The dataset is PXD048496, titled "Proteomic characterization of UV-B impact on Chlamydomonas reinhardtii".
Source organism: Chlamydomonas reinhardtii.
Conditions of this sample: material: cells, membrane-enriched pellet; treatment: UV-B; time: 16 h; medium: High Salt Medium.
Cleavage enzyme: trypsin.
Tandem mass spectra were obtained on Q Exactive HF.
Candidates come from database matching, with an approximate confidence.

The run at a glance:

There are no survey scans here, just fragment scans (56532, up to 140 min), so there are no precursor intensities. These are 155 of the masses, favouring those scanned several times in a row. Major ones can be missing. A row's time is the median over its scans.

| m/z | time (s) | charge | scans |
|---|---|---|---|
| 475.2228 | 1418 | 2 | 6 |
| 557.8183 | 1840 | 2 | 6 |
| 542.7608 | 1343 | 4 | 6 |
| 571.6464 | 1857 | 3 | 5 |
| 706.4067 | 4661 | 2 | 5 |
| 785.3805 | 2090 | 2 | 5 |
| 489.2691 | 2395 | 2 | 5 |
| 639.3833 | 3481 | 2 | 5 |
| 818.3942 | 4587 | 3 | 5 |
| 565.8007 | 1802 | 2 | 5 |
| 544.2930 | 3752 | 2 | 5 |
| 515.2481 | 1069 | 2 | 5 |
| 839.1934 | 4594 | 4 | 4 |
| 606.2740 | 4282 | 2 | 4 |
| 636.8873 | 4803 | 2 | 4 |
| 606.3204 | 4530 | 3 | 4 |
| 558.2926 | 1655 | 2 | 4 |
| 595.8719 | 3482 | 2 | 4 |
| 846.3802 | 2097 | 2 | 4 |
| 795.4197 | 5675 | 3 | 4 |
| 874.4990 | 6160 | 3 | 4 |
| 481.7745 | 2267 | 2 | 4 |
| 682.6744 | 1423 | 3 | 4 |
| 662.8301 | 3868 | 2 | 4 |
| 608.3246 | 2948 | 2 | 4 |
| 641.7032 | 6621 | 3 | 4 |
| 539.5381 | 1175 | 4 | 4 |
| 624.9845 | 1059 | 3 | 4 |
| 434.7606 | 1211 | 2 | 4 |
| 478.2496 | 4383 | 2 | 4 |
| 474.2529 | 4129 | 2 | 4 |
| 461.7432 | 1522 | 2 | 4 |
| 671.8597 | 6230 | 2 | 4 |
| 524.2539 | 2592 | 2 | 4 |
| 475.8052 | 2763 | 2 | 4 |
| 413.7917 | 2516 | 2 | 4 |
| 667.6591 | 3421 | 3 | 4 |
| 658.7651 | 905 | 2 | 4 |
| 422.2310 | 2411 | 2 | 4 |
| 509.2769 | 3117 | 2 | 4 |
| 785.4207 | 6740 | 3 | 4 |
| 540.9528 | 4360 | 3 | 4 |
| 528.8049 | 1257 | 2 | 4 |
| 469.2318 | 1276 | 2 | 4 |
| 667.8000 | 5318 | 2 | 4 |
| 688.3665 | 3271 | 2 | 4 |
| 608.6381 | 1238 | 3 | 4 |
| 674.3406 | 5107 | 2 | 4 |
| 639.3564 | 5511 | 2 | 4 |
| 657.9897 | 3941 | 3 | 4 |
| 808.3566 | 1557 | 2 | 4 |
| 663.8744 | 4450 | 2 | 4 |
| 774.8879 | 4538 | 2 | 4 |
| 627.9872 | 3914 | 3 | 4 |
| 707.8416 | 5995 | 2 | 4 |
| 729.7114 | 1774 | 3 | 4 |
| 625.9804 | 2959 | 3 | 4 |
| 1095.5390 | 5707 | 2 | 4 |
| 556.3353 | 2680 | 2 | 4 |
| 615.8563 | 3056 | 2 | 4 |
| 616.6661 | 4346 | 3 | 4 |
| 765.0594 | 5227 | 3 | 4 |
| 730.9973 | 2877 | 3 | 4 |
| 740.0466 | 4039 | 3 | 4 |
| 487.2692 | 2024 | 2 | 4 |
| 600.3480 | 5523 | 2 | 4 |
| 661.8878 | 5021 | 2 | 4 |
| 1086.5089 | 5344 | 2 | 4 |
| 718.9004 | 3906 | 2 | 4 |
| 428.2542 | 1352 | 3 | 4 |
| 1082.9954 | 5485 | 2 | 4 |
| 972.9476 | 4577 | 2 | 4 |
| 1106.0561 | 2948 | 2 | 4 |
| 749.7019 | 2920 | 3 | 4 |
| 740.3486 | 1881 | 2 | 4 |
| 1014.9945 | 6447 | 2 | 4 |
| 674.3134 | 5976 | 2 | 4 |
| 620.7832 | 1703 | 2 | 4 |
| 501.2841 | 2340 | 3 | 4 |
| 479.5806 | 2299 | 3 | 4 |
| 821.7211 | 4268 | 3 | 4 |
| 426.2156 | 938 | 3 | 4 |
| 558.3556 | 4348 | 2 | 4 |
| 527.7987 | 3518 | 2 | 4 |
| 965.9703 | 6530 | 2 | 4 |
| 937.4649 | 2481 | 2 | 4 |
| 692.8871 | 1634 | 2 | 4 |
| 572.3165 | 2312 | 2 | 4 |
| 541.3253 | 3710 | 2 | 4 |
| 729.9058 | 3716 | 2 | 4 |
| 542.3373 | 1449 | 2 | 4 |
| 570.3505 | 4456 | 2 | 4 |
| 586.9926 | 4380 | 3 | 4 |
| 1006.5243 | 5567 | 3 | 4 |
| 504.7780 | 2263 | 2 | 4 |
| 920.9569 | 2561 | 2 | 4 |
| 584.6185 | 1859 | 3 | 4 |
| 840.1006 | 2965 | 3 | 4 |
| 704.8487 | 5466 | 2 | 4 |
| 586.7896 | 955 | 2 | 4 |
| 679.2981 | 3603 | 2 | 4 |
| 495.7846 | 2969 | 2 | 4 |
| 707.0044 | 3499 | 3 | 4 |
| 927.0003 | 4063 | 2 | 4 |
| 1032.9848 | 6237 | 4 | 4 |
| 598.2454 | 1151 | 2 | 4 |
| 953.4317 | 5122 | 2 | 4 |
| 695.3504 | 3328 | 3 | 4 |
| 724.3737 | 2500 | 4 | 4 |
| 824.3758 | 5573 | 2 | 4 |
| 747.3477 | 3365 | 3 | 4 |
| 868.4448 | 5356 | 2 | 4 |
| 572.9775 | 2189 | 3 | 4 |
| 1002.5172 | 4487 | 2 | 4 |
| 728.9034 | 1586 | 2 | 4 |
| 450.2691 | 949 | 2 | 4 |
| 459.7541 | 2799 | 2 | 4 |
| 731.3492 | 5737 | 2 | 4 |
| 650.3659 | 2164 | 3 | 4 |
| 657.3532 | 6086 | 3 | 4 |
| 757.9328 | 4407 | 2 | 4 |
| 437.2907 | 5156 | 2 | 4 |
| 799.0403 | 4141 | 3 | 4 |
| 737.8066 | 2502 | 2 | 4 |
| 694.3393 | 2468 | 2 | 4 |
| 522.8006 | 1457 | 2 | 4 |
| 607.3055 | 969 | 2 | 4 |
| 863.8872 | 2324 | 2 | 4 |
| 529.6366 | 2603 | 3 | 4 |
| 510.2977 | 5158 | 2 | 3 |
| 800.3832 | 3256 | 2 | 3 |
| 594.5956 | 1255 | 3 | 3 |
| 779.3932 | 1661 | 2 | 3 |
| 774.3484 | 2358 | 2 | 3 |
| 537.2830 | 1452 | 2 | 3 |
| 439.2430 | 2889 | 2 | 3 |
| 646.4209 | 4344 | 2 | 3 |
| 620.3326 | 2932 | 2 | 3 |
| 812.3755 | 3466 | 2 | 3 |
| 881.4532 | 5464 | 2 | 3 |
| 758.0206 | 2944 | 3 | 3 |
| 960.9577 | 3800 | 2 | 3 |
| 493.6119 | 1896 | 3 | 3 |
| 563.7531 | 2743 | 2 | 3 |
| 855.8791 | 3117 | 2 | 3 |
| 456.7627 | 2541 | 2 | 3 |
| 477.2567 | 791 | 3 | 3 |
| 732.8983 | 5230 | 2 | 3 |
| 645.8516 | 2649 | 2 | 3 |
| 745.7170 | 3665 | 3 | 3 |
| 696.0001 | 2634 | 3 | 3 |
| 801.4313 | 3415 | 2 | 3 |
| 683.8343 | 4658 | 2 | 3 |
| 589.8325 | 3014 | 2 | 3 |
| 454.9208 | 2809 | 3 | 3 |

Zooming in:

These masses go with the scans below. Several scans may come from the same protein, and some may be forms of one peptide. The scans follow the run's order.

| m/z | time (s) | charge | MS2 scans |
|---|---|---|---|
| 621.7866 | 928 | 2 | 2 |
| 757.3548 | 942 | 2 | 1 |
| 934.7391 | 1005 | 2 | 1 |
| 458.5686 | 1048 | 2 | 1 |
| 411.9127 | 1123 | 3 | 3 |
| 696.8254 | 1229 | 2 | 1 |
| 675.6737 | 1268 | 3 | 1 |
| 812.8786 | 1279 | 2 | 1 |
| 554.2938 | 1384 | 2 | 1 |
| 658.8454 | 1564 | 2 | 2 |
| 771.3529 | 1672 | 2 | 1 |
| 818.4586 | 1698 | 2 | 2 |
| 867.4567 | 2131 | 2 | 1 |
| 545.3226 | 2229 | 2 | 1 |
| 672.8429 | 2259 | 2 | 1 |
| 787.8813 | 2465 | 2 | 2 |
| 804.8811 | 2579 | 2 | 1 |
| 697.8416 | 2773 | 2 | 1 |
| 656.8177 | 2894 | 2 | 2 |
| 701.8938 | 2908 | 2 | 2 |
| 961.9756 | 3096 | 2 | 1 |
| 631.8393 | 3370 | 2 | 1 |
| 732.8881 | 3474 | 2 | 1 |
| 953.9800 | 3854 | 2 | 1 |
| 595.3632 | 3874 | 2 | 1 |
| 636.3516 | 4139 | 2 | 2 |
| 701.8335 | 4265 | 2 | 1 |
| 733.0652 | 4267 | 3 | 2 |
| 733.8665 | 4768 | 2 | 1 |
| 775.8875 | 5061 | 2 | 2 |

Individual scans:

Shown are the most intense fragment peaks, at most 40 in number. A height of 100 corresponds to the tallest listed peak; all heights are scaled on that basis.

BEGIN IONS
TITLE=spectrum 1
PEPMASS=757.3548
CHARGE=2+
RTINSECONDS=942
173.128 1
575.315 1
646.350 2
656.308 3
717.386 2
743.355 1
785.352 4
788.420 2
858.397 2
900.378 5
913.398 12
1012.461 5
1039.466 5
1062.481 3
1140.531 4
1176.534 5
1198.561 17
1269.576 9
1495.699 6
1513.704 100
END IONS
Explained peaks: 173.128 (a2) | 656.308 (y5) | 785.352 (y6) | 858.397 (b8) | 900.378 (y7) | 1039.466 (y8-NH3) | 1062.481 (b10) | 1176.534 (b11) | 1198.561 (y10) | 1513.704 (parent)
Proposed peptide: SIDAARDEGFNYR - near certain, 99%
Protein: Photosystem II stability/assembly factor (CHLRE_06g273700v5, A0A2K3DNI1)

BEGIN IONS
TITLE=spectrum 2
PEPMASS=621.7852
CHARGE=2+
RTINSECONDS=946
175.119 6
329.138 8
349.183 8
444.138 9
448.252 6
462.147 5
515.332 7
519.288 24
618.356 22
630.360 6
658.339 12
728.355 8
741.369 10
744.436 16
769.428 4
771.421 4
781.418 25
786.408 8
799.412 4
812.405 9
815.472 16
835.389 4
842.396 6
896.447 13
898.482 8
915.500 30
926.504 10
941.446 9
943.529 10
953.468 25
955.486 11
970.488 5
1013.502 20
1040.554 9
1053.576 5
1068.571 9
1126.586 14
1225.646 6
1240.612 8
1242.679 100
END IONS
Explained peaks: 175.119 (y1) | 349.183 (y3) | 444.138 (b5-H2O) | 448.252 (y4) | 462.147 (b5) | 519.288 (y5) | 618.356 (y6) | 781.418 (y7) | 896.447 (y8) | 953.468 (y9)
Proposed peptide: [+27.9949]-SSSGDYVAVSSR - very likely, 85%
Protein: Photosystem II stability/assembly factor (CHLRE_06g273700v5, A0A2K3DNI1)

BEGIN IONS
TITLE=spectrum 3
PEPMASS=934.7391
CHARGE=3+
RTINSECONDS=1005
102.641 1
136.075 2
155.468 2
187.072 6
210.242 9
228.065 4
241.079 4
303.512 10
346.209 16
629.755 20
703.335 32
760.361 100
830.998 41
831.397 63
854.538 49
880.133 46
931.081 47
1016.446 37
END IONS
Explained peaks: 136.075 (imm. Y) | 187.072 (GE internal) | 346.209 (y3) | 703.335 (y8) | 760.361 (y9) | 831.397 (y10)
Proposed peptide: TVTEYYAAGAGEEGEEEGGAAGGGGGEAQK - toss-up, 60%
Protein: Peptidase M16C associated domain-containing protein (CHLRE_01g020918v5, A0A2K3E651), if the peptide is right

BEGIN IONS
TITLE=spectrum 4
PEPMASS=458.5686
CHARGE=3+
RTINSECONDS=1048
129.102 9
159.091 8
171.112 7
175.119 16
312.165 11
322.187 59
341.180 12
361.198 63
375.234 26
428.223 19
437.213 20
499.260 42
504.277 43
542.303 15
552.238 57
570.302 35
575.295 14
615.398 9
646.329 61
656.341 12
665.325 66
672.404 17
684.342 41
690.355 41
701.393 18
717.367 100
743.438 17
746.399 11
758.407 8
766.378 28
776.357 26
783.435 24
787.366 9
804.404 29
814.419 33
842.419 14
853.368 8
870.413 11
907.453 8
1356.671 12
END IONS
Explained peaks: 159.091 (imm. W) | 175.119 (y1) | 375.234 (y3) | 428.223 (b4) | 499.260 (b5) | 504.277 (y4) | 542.303 (a6) | 570.302 (b6) | 684.342 (b7) | 690.355 (y5) | 787.366 (y6-NH3) | 804.404 (y6) | 870.413 (b8)
Proposed peptide: RAAEAANWESLR - near certain, 99%
Protein: 38 kDa RNA-binding protein (RB38, Q6EMK7)

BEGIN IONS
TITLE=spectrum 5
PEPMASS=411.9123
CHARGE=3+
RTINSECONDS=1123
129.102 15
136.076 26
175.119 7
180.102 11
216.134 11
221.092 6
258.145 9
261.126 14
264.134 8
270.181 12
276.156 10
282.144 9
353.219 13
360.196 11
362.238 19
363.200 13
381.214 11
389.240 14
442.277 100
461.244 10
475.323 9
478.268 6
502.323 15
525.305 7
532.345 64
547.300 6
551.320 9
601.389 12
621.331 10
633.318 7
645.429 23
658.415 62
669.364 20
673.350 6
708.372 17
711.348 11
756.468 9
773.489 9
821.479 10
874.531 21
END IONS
Explained peaks: 129.102 (y1-H2O) | 258.145 (GLS internal) | 261.126 (b2) | 360.196 (b3) | 362.238 (y3) | 461.244 (b4) | 475.323 (y4) | 525.305 (b5-CH4SO) | 532.345 (y5) | 645.429 (y6) | 756.468 (y7-NH3) | 773.489 (y7) | 874.531 (y8)
Proposed peptide: LM[+15.9949]VTQLGLSKK - near certain, 99%
Protein: AAA+ ATPase domain-containing protein (CHLRE_12g485800v5, A8IL08)

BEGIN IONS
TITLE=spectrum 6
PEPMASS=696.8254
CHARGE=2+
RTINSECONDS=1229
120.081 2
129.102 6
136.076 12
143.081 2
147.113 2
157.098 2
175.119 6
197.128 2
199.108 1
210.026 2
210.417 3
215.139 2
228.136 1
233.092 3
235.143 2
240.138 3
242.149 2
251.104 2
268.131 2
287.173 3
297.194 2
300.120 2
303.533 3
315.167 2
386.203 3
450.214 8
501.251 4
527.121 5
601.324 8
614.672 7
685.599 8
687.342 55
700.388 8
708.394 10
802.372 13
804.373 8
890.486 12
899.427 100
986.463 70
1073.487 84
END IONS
Explained peaks: 129.102 (a2) | 136.076 (imm. Y) | 157.098 (b2) | 175.119 (y1) | 233.092 (YS-H2O internal) | 251.104 (YS internal) | 300.120 (SPD internal) | 450.214 (y7 2+) | 501.251 (y3) | 687.342 (y5) | 802.372 (y6) | 899.427 (y7) | 986.463 (y8) | 1073.487 (y9)
Proposed peptide: GVYSSPDSVYYR - near certain, 99%
Protein: Peptidase M16C associated domain-containing protein (CHLRE_01g020918v5, A0A2K3E651)

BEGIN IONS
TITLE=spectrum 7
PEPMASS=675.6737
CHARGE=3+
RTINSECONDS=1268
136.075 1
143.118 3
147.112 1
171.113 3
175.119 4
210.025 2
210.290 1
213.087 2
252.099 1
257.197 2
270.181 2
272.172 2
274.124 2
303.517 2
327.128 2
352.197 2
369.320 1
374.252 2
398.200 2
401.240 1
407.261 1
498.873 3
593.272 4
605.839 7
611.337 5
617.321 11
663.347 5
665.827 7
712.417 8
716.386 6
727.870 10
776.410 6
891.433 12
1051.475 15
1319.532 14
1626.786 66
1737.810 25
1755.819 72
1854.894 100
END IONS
Explained peaks: 136.075 (imm. Y) | 143.118 (a2) | 171.113 (b2) | 175.119 (y1) | 270.181 (b3) | 605.839 (y9 2+) | 663.347 (y10 2+) | 712.417 (y5) | 727.870 (y11 2+) | 1626.786 (y13) | 1737.810 (y14-H2O) | 1755.819 (y14) | 1854.894 (y15)
Proposed peptide: AVVEGDEDRINDKFYVR - near certain, 99%
Protein: Alpha-1,4 glucan phosphorylase (CHLRE_12g552200v5, A8IYK1)

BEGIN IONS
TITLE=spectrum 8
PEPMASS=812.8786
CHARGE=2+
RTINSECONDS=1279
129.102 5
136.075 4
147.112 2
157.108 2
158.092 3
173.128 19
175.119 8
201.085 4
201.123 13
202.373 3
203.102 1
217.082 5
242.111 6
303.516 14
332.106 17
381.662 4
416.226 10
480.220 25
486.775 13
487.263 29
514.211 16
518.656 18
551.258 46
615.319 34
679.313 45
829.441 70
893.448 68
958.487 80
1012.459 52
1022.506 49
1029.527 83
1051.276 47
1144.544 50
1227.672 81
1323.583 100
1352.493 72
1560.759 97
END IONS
Explained peaks: 157.108 (y1-H2O) | 158.092 (y1-NH3) | 173.128 (a2) | 175.119 (y1) | 201.123 (b2) | 332.106 (TDD internal) | 416.226 (y4-CH4SO) | 480.220 (y4) | 487.263 (y5-CH4SO) | 514.211 (b5-H2O) | 551.258 (y5) | 615.319 (y6-CH4SO) | 679.313 (y6) | 893.448 (y8) | 958.487 (y9-CH4SO) | 1029.527 (y10-CH4SO) | 1323.583 (y12)
Proposed peptide: SLTDDAETLQASM[+15.9949]AR - near certain, 99%
Protein: Eukaryotic translation initiation factor 3 subunit F (CHLRE_16g654500v5, A0A2K3CT30)

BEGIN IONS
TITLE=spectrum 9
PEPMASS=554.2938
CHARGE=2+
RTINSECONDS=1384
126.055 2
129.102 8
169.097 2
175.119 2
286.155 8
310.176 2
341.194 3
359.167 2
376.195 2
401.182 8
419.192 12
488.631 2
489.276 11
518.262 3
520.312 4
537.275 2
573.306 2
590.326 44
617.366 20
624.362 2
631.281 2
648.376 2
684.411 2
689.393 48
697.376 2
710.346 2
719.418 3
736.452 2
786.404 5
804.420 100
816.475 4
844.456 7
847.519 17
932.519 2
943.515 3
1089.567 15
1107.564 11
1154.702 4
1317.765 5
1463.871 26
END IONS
Explained peaks: 175.119 (y1) | 286.155 (b2-H2O) | 359.167 (y3-NH3) | 376.195 (y3) | 401.182 (b3-H2O) | 419.192 (b3) | 489.276 (y4) | 518.262 (b4) | 573.306 (y5-NH3) | 590.326 (y5) | 689.393 (y6) | 786.404 (y7-H2O) | 804.420 (y7) | 932.519 (y8)
Proposed peptide: [+27.9949]-FKDVTINSR - very likely, 90%
Protein: Photosystem II stability/assembly factor (CHLRE_06g273700v5, A0A2K3DNI1)

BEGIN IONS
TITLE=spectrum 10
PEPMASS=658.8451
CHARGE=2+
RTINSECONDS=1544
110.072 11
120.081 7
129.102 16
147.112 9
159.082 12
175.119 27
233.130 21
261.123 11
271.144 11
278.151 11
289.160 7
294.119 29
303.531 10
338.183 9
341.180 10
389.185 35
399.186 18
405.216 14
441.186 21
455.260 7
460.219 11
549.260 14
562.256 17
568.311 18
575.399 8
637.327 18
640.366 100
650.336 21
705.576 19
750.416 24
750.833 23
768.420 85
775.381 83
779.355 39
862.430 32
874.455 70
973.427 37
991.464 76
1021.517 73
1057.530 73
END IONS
Explained peaks: 549.260 (y5) | 568.311 (b6) | 637.327 (b7-H2O) | 650.336 (parent-NH3 2+) | 750.416 (b8-H2O) | 768.420 (b8)
Proposed peptide: KDAPGVSIPYQAA - toss-up, 60%
Protein: AAA+ ATPase domain-containing protein (CHLRE_12g485800v5, A8IL08), if the peptide is right

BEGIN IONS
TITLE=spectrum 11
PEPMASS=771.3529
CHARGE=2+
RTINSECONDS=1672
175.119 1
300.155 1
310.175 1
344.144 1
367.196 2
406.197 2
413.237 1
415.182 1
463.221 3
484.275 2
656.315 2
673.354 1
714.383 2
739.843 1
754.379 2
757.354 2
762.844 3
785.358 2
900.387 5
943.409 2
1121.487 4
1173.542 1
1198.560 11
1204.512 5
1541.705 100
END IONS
Relative to scan 1, the neutral mass is about 28.00 Da heavier. Recurring here: scan 1's y5, y6, y7 and y10. Moved by the same mass: that scan's b11 to 1204.512.
Explained peaks: 175.119 (y1) | 300.155 (IDA internal) | 344.144 (b3) | 415.182 (b4) | 656.315 (y5) | 757.354 (b7) | 762.844 (parent-NH3 2+) | 785.358 (y6) | 900.387 (y7) | 943.409 (b9) | 1198.560 (y10) | 1204.512 (b11) | 1541.705 (parent)
Proposed peptide: [+27.9949]-SIDAARDEGFNYR - very likely, 85%
Protein: Photosystem II stability/assembly factor (CHLRE_06g273700v5, A0A2K3DNI1)

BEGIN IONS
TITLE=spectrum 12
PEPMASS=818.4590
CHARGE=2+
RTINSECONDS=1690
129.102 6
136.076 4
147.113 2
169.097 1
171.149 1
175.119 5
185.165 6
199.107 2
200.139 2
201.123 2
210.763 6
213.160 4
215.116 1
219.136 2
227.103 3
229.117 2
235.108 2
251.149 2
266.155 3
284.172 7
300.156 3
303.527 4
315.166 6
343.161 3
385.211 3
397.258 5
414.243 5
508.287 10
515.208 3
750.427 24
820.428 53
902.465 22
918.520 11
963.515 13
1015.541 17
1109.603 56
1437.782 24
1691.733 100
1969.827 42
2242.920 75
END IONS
Explained peaks: 129.102 (y1-H2O) | 147.113 (y1) | 200.139 (b2) | 284.172 (y2) | 315.166 (b3) | 397.258 (y3) | 1109.603 (y9)
Proposed peptide: AKDLVEQNIDILHK - very likely, 90%
Protein: AAA+ ATPase domain-containing protein (CHLRE_12g485800v5, A8IL08)

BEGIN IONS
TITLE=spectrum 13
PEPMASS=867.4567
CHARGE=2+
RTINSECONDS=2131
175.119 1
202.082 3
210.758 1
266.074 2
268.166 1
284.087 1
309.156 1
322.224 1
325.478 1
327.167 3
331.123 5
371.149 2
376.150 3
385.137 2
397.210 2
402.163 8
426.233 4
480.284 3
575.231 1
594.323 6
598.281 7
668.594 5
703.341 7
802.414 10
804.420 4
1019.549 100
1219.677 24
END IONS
Explained peaks: 202.082 (b2) | 309.156 (PTQ-H2O internal) | 327.167 (PTQ internal) | 331.123 (b3) | 385.137 (b4-NH3) | 402.163 (b4) | 426.233 (VPTQ internal) | 480.284 (y4) | 594.323 (y5) | 598.281 (b6-H2O) | 703.341 (PTQVNY internal) | 804.420 (y7-NH3) | 1019.549 (y9) | 1219.677 (y11)
Proposed peptide: NSEALTVPTQVNYVAK - very likely, 90%
Protein: Peptidase M16C associated domain-containing protein (CHLRE_01g020918v5, A0A2K3E651)

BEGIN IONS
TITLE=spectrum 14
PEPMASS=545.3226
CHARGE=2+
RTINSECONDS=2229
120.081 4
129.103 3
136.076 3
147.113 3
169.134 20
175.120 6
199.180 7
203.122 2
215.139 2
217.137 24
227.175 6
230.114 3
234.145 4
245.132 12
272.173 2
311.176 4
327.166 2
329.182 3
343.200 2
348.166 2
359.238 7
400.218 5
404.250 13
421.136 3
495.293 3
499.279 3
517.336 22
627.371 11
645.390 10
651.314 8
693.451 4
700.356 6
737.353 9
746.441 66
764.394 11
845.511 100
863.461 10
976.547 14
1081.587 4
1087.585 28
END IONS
Explained peaks: 129.103 (y1-H2O) | 147.113 (y1) | 217.137 (a2) | 230.114 (TQ internal) | 234.145 (y2) | 245.132 (b2) | 329.182 (VTQ internal) | 343.200 (TQL internal) | 400.218 (TQLG internal) | 404.250 (y4) | 517.336 (y5) | 645.390 (y6) | 746.441 (y7) | 845.511 (y8) | 976.547 (y9)
Proposed peptide: LMVTQLGLSK - near certain, 99%
Protein: AAA+ ATPase domain-containing protein (CHLRE_12g485800v5, A8IL08)

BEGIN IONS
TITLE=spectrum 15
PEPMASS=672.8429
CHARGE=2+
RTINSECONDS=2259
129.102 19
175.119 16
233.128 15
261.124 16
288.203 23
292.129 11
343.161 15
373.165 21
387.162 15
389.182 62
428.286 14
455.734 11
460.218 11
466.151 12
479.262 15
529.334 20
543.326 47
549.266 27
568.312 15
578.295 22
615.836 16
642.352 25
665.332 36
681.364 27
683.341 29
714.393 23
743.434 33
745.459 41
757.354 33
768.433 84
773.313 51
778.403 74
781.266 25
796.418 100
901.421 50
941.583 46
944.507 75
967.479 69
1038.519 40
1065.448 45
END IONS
Explained peaks: 129.102 (a1) | 343.161 (b3) | 389.182 (PYQ internal) | 460.218 (PYQA internal) | 549.266 (y5) | 578.295 (b6-H2O) | 665.332 (b7-H2O) | 683.341 (b7) | 778.403 (b8-H2O) | 796.418 (b8) | 1038.519 (b10-H2O)
Proposed peptide: [+27.9949]-KDAPGVSIPYQAA - long shot, 30%
Protein: AAA+ ATPase domain-containing protein (CHLRE_12g485800v5, A8IL08), if the peptide is right

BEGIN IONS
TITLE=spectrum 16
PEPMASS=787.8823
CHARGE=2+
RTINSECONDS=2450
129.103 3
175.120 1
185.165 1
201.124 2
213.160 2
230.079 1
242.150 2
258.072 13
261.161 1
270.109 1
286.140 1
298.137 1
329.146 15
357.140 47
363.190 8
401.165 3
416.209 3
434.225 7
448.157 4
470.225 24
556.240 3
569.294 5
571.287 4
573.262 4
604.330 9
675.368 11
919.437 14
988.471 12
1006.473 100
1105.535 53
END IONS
Explained peaks: 129.103 (y1-H2O) | 185.165 (VL-CO internal) | 213.160 (VL internal) | 230.079 (a3) | 242.150 (AGL internal) | 258.072 (b3) | 329.146 (a4) | 357.140 (b4) | 363.190 (y3) | 434.225 (y4) | 470.225 (b5) | 569.294 (b6) | 604.330 (y6) | 675.368 (y7) | 919.437 (y9) | 1006.473 (y10) | 1105.535 (y11)
Proposed peptide: [+27.9949]-GGDVLVSEDAGLASEK - very likely, 85%
Protein: Photosystem II stability/assembly factor (CHLRE_06g273700v5, A0A2K3DNI1)

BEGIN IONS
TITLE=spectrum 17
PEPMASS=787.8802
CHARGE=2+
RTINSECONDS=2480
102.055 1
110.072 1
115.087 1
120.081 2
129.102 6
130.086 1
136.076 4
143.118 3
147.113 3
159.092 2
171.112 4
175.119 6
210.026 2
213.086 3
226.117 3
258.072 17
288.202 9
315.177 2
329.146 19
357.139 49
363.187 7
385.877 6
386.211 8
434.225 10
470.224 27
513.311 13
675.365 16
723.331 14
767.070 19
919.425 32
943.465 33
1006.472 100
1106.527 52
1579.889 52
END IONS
The same precursor as scan 16. The peaks in common include scan 16's b3, b4, b5, y3, y4, y7, y9 and y10.
Explained peaks: 102.055 (imm. E) | 129.102 (y1-H2O) | 130.086 (y1-NH3) | 143.118 (GL-CO internal) | 147.113 (y1) | 171.112 (GL internal) | 258.072 (b3) | 329.146 (a4) | 357.139 (b4) | 363.187 (y3) | 434.225 (y4) | 470.224 (b5) | 675.365 (y7) | 919.425 (y9) | 1006.472 (y10)
Proposed peptide: [+27.9949]-GGDVLVSEDAGLASEK - very likely, 85%
Protein: Photosystem II stability/assembly factor (CHLRE_06g273700v5, A0A2K3DNI1)

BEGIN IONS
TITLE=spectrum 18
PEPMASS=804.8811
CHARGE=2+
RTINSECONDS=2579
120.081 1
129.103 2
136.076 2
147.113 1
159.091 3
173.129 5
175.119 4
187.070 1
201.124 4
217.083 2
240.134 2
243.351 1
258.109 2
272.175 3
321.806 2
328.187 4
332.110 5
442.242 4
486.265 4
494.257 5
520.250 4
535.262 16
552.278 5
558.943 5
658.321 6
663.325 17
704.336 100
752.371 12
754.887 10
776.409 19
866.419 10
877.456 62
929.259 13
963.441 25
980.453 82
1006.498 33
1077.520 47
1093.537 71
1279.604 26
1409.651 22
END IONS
Against scan 8, the neutral mass is about 16.00 Da lighter. The peaks in common include scan 8's b2 and y1. Shifted by that mass: that scan's y5 to 535.262, y6 to 663.325, y8 to 877.456.
Explained peaks: 173.129 (a2) | 175.119 (y1) | 201.124 (b2) | 332.110 (TDD internal) | 535.262 (y5) | 663.325 (y6) | 776.409 (y7) | 877.456 (y8) | 1006.498 (y9)
Proposed peptide: SLTDDAETLQASMAR - near certain, 99%
Protein: Eukaryotic translation initiation factor 3 subunit F (CHLRE_16g654500v5, A0A2K3CT30)

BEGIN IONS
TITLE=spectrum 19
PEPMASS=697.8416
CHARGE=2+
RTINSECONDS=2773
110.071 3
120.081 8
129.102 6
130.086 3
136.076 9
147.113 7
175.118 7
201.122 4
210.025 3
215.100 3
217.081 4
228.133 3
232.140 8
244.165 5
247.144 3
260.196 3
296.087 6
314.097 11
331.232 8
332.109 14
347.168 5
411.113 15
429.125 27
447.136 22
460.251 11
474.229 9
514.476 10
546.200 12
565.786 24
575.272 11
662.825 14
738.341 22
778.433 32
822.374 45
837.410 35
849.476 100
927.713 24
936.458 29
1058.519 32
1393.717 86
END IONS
Explained peaks: 129.102 (y1-H2O) | 130.086 (y1-NH3) | 136.076 (imm. Y) | 147.113 (y1) | 217.081 (b2) | 228.133 (VAG internal) | 260.196 (y2) | 314.097 (b3-H2O) | 331.232 (y3) | 332.109 (b3) | 429.125 (b4-H2O) | 447.136 (b4) | 546.200 (b5) | 778.433 (y7) | 849.476 (y8)
Proposed peptide: [+27.9949]-STDDVAGNLYAIK - very likely, 90%
Protein: Photosystem II stability/assembly factor (CHLRE_06g273700v5, A0A2K3DNI1)

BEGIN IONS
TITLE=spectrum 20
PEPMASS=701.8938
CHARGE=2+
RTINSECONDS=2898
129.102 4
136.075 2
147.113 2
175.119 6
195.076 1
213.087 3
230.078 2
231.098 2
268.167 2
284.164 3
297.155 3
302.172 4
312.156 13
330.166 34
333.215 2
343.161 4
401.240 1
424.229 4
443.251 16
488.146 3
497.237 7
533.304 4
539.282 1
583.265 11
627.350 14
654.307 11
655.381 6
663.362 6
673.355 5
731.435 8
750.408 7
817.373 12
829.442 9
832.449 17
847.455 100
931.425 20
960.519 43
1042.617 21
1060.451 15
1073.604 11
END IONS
Explained peaks: 129.102 (y1-H2O) | 147.113 (y1) | 213.087 (b2-H2O) | 231.098 (b2) | 302.172 (a3) | 312.156 (b3-H2O) | 330.166 (b3) | 333.215 (y3) | 424.229 (y9 2+) | 443.251 (b4) | 663.362 (y7) | 750.408 (y8) | 829.442 (y9-H2O) | 847.455 (y9) | 960.519 (y10) | 1073.604 (y11)
Proposed peptide: [+42.0106]-STVLLPSGSSVSVK - near certain, 99%
Protein: Eukaryotic translation initiation factor 3 subunit F (CHLRE_16g654500v5, A0A2K3CT30)

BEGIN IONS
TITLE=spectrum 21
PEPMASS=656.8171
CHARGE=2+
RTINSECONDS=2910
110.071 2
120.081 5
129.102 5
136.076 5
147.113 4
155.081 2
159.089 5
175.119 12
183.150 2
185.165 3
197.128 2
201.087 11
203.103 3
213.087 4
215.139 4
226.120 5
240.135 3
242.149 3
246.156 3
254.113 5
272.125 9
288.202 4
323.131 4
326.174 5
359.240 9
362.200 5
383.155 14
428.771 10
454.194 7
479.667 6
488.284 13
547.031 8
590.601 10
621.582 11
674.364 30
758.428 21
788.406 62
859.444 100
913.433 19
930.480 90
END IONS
Explained peaks: 155.081 (a2) | 159.089 (imm. W) | 175.119 (y1) | 201.087 (AE internal) | 226.120 (a3) | 254.113 (b3) | 272.125 (AAE internal) | 288.202 (y2) | 359.240 (y3) | 383.155 (b4) | 454.194 (b5) | 488.284 (y4) | 674.364 (y5) | 788.406 (y6) | 859.444 (y7) | 930.480 (y8)
Proposed peptide: [-17.0265]-QAAEAANWEALR - near certain, 99%
Protein: 38 kDa RNA-binding protein (RB38, Q6EMK7)

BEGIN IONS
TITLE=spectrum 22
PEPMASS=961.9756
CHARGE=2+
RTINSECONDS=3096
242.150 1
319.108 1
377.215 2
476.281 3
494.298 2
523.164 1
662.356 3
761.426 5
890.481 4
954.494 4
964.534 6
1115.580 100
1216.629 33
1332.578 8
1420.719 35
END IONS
Explained peaks: 242.150 (b2) | 319.108 (NM[+15.9949]G internal) | 377.215 (y3) | 476.281 (y4) | 662.356 (y5) | 761.426 (y6) | 890.481 (y7) | 1115.580 (y10) | 1216.629 (y11) | 1420.719 (y13)
Proposed peptide: LQNM[+15.9949]GFTPAGEVWVTTR - near certain, 99%
Protein: Photosystem II stability/assembly factor (CHLRE_06g273700v5, A0A2K3DNI1)

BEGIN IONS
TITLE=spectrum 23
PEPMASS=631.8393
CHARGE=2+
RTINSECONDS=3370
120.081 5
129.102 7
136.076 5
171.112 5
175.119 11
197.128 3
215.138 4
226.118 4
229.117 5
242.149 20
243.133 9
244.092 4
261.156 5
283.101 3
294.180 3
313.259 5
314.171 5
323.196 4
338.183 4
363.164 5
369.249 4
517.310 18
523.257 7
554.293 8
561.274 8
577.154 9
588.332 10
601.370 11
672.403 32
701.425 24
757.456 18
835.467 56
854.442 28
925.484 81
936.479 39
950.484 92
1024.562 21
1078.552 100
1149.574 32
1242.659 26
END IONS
Explained peaks: 136.076 (imm. Y) | 175.119 (y1) | 215.138 (EL-CO internal) | 242.149 (b3) | 243.133 (EL internal) | 244.092 (GAD internal) | 314.171 (AEL internal) | 601.370 (y5) | 672.403 (y6) | 835.467 (y7) | 950.484 (y8) | 1078.552 (y10)
Proposed peptide: LAGADYAAELLR - near certain, 99%
Protein: UVR domain-containing protein (CHLRE_02g113700v5, A0A2K3E3A4)

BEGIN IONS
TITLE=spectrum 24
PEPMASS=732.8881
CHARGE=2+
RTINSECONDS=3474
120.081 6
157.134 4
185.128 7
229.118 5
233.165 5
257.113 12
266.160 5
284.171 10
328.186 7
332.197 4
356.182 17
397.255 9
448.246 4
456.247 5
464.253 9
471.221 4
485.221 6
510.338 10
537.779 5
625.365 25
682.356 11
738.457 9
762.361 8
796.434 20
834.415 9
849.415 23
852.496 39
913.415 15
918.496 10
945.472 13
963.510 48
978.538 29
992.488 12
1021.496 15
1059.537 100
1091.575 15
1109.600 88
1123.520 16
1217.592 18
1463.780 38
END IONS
Against scan 12, this peptide measures about 171.14 Da lighter. Recurring here: scan 12's y2, y3 and y9.
Explained peaks: 229.118 (a2) | 257.113 (b2) | 266.160 (y2-H2O) | 284.171 (y2) | 328.186 (a3) | 356.182 (b3) | 397.255 (y3) | 456.247 (NIDI internal) | 471.221 (VEQN internal) | 485.221 (b4) | 510.338 (y4) | 625.365 (y5) | 738.457 (y6) | 852.496 (y7) | 1091.575 (y9-H2O) | 1109.600 (y9)
Proposed peptide: [+27.9949]-DLVEQNIDILHK - very likely, 85%
Protein: AAA+ ATPase domain-containing protein (CHLRE_12g485800v5, A8IL08)

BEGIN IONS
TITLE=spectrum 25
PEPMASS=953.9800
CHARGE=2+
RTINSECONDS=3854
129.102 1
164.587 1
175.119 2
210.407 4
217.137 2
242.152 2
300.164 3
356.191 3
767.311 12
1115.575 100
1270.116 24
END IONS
Explained peaks: 175.119 (y1) | 242.152 (b2) | 356.191 (b3) | 1115.575 (y10)
Proposed peptide: LQNMGFTPAGEVWVTTR - very likely, 90%
Protein: Photosystem II stability/assembly factor (CHLRE_06g273700v5, A0A2K3DNI1)

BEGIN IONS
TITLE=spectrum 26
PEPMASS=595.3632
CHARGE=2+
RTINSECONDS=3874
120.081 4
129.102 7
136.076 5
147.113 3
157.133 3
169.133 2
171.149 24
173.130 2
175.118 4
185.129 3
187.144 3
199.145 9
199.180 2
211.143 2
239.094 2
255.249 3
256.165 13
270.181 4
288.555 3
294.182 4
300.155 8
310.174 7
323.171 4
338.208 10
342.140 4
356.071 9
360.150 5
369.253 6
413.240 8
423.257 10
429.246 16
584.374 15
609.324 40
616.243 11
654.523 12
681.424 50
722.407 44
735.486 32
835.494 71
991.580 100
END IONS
Explained peaks: 129.102 (y1-H2O) | 136.076 (imm. Y) | 147.113 (y1) | 171.149 (a2) | 199.145 (b2) | 256.165 (b3) | 270.181 (GVL internal) | 300.155 (LGE internal) | 310.174 (y2) | 413.240 (LLGE internal) | 423.257 (y3) | 609.324 (y5) | 722.407 (y6) | 835.494 (y7) | 991.580 (y9)
Proposed peptide: VVGVLLGELYK - near certain, 99%
Protein: Uncharacterized protein (CHLRE_06g278256v5, A8J8V5)

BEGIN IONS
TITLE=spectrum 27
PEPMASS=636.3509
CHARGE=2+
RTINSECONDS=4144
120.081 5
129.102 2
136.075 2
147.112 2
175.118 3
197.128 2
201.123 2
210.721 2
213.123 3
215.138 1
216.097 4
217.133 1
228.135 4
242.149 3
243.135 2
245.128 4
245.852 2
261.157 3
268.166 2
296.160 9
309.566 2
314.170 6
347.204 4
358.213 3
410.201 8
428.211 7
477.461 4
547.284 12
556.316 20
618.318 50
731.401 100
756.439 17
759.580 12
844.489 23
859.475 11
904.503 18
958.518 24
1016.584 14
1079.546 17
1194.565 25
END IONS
Explained peaks: 175.118 (y1) | 215.138 (a2) | 243.135 (b2) | 296.160 (b3-H2O) | 314.170 (b3) | 347.204 (y3) | 859.475 (y8) | 958.518 (y9)
Proposed peptide: ELAVLEAQATAR - toss-up, 55%
Protein: Protein kinase domain-containing protein (CHLRE_13g565200v5, A0A2K3CZA1), if the peptide is right

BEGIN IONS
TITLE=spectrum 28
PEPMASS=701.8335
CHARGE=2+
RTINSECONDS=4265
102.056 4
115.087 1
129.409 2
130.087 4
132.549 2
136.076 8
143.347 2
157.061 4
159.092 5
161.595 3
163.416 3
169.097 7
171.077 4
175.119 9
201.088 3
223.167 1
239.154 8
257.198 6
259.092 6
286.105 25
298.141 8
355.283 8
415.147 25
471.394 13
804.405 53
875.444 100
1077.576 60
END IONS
Explained peaks: 102.056 (imm. E) | 157.061 (b2) | 159.092 (imm. W) | 175.119 (y1) | 201.088 (AE internal) | 259.092 (EE internal) | 286.105 (b3) | 415.147 (b4) | 804.405 (y6) | 875.444 (y7)
Proposed peptide: [+27.9949]-GAEELANWESLR - very likely, 85%
Protein: 38 kDa RNA-binding protein (RB38, Q6EMK7)

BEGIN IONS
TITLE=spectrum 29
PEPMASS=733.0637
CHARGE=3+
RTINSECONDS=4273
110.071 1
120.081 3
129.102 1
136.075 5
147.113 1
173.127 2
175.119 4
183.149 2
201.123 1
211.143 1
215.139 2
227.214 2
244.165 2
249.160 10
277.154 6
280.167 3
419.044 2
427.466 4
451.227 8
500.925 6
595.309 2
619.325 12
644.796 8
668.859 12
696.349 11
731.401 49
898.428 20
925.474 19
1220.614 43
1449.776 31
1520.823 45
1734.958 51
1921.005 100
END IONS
Explained peaks: 110.071 (imm. H) | 120.081 (imm. F) | 136.075 (imm. Y) | 175.119 (y1) | 215.139 (TL internal) | 249.160 (a2) | 277.154 (b2) | 451.227 (y3) | 619.325 (y10 2+) | 668.859 (y11 2+) | 1220.614 (y10-NH3) | 1449.776 (y12) | 1520.823 (y13) | 1734.958 (y15) | 1921.005 (y17)
Proposed peptide: YLADTLALVPHLARPDFER - very likely, 90%
Protein: Eukaryotic translation initiation factor 3 subunit F (CHLRE_16g654500v5, A0A2K3CT30)

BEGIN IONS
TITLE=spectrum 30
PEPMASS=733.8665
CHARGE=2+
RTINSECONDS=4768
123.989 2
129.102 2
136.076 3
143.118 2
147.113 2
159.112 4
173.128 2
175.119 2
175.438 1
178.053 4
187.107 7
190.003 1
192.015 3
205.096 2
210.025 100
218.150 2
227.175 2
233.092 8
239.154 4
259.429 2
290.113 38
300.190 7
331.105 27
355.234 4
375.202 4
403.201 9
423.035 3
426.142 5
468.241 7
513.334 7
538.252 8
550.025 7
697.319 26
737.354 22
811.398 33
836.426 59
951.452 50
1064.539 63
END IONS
Explained peaks: 129.102 (y1-H2O) | 147.113 (y1) | 205.096 (a2) | 227.175 (IL internal) | 233.092 (b2) | 290.113 (b3) | 375.202 (a4) | 403.201 (b4) | 737.354 (y6) | 836.426 (y7) | 951.452 (y8) | 1064.539 (y9)
Proposed peptide: [+27.9949]-GFGILDVGFRDDK - likely, 80%
Protein: Photosystem II stability/assembly factor (CHLRE_06g273700v5, A0A2K3DNI1), if the peptide is right

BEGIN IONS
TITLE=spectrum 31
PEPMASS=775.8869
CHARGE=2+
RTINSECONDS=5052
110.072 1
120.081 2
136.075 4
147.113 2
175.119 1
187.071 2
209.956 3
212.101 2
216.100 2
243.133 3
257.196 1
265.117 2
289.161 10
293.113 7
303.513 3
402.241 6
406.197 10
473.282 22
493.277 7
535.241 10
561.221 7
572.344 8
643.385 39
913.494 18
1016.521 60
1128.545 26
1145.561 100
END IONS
Explained peaks: 136.075 (imm. Y) | 175.119 (y1) | 243.133 (LE internal) | 265.117 (a2) | 289.161 (y3) | 293.113 (b2) | 402.241 (y4) | 406.197 (b3) | 473.282 (y5) | 535.241 (b4) | 572.344 (y6) | 643.385 (y7) | 1016.521 (y10) | 1128.545 (y11-NH3) | 1145.561 (y11)
Proposed peptide: [+27.9949]-TYLENQMAVALGGR - very likely, 85%
Protein: AAA+ ATPase domain-containing protein (CHLRE_12g485800v5, A8IL08)

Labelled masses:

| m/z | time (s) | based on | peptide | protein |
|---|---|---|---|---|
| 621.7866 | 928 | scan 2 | [+27.9949]-SSSGDYVAVSSR | Photosystem II stability/assembly factor (A0A2K3DNI1) |
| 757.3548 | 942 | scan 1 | SIDAARDEGFNYR | Photosystem II stability/assembly factor (A0A2K3DNI1) |
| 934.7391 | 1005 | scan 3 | TVTEYYAAGAGEEGEEEGGAAGGGGGEAQK (uncertain) | Peptidase M16C associated domain-containing protein (A0A2K3E651), if the peptide is right |
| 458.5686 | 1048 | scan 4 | RAAEAANWESLR | RB38 |
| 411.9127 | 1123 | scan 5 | LM[+15.9949]VTQLGLSKK | AAA+ ATPase domain-containing protein (A8IL08) |
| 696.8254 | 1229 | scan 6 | GVYSSPDSVYYR | Peptidase M16C associated domain-containing protein (A0A2K3E651) |
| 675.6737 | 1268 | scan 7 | AVVEGDEDRINDKFYVR | Alpha-1,4 glucan phosphorylase (A8IYK1) |
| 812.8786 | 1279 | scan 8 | SLTDDAETLQASM[+15.9949]AR | Eukaryotic translation initiation factor 3 subunit F (A0A2K3CT30) |
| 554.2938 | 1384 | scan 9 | [+27.9949]-FKDVTINSR | Photosystem II stability/assembly factor (A0A2K3DNI1) |
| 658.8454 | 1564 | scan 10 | KDAPGVSIPYQAA (uncertain) | AAA+ ATPase domain-containing protein (A8IL08), if the peptide is right |
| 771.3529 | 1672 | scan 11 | [+27.9949]-SIDAARDEGFNYR | Photosystem II stability/assembly factor (A0A2K3DNI1) |
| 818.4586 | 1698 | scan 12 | AKDLVEQNIDILHK | AAA+ ATPase domain-containing protein (A8IL08) |
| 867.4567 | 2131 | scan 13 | NSEALTVPTQVNYVAK | Peptidase M16C associated domain-containing protein (A0A2K3E651) |
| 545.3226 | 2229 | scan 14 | LMVTQLGLSK | AAA+ ATPase domain-containing protein (A8IL08) |
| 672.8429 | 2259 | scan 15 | [+27.9949]-KDAPGVSIPYQAA (only a guess) | AAA+ ATPase domain-containing protein (A8IL08), if the peptide is right |
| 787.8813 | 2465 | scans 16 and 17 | [+27.9949]-GGDVLVSEDAGLASEK | Photosystem II stability/assembly factor (A0A2K3DNI1) |
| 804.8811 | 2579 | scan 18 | SLTDDAETLQASMAR | Eukaryotic translation initiation factor 3 subunit F (A0A2K3CT30) |
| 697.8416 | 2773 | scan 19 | [+27.9949]-STDDVAGNLYAIK | Photosystem II stability/assembly factor (A0A2K3DNI1) |
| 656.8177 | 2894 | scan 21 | [-17.0265]-QAAEAANWEALR | RB38 |
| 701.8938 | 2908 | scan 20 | [+42.0106]-STVLLPSGSSVSVK | Eukaryotic translation initiation factor 3 subunit F (A0A2K3CT30) |
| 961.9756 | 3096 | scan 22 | LQNM[+15.9949]GFTPAGEVWVTTR | Photosystem II stability/assembly factor (A0A2K3DNI1) |
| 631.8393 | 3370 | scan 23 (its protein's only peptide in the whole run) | LAGADYAAELLR | UVR domain-containing protein (A0A2K3E3A4) (rests on one peptide) |
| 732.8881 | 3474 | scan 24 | [+27.9949]-DLVEQNIDILHK | AAA+ ATPase domain-containing protein (A8IL08) |
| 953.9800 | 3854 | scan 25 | LQNMGFTPAGEVWVTTR | Photosystem II stability/assembly factor (A0A2K3DNI1) |
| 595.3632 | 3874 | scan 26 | VVGVLLGELYK | Uncharacterized protein (A8J8V5) |
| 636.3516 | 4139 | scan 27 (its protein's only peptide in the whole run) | ELAVLEAQATAR (uncertain) | Protein kinase domain-containing protein (A0A2K3CZA1), if the peptide is right (rests on one peptide) |
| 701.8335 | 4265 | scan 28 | [+27.9949]-GAEELANWESLR | RB38 |
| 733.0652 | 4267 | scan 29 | YLADTLALVPHLARPDFER | Eukaryotic translation initiation factor 3 subunit F (A0A2K3CT30) |
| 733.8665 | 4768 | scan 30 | [+27.9949]-GFGILDVGFRDDK (uncertain) | Photosystem II stability/assembly factor (A0A2K3DNI1), if the peptide is right |
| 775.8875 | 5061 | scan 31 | [+27.9949]-TYLENQMAVALGGR | AAA+ ATPase domain-containing protein (A8IL08) |

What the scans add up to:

- Scans 1, 2, 9, 11, 16, 17, 19, 22 and 25: 6 peptides of Photosystem II stability/assembly factor (CHLRE_06g273700v5, A0A2K3DNI1). These scans cover residues 128-140, 251-262, 287-328 and 367-379 of its 403 residues. Scan 30 may belong here too.
- Scans 4, 21 and 28: 3 peptides of 38 kDa RNA-binding protein (RB38, Q6EMK7). These scans cover residues 134-145, 226-237 and 314-325 of its 382 residues.
- Scans 5, 12, 14, 24 and 31: 5 peptides of AAA+ ATPase domain-containing protein (CHLRE_12g485800v5, A8IL08). These scans cover residues 571-584, 613-623 and 671-684 of its 727 residues. Scans 10 and 15 may belong here too.
- Scans 6 and 13: 2 peptides of Peptidase M16C associated domain-containing protein (CHLRE_01g020918v5, A0A2K3E651). These scans cover residues 252-263 and 892-907 of its 1088 residues. Scan 3 may belong here too.
- Scans 8, 18, 20 and 29: 3 peptides of Eukaryotic translation initiation factor 3 subunit F (CHLRE_16g654500v5, A0A2K3CT30). These scans cover residues 2-15, 193-207 and 236-254 of its 291 residues.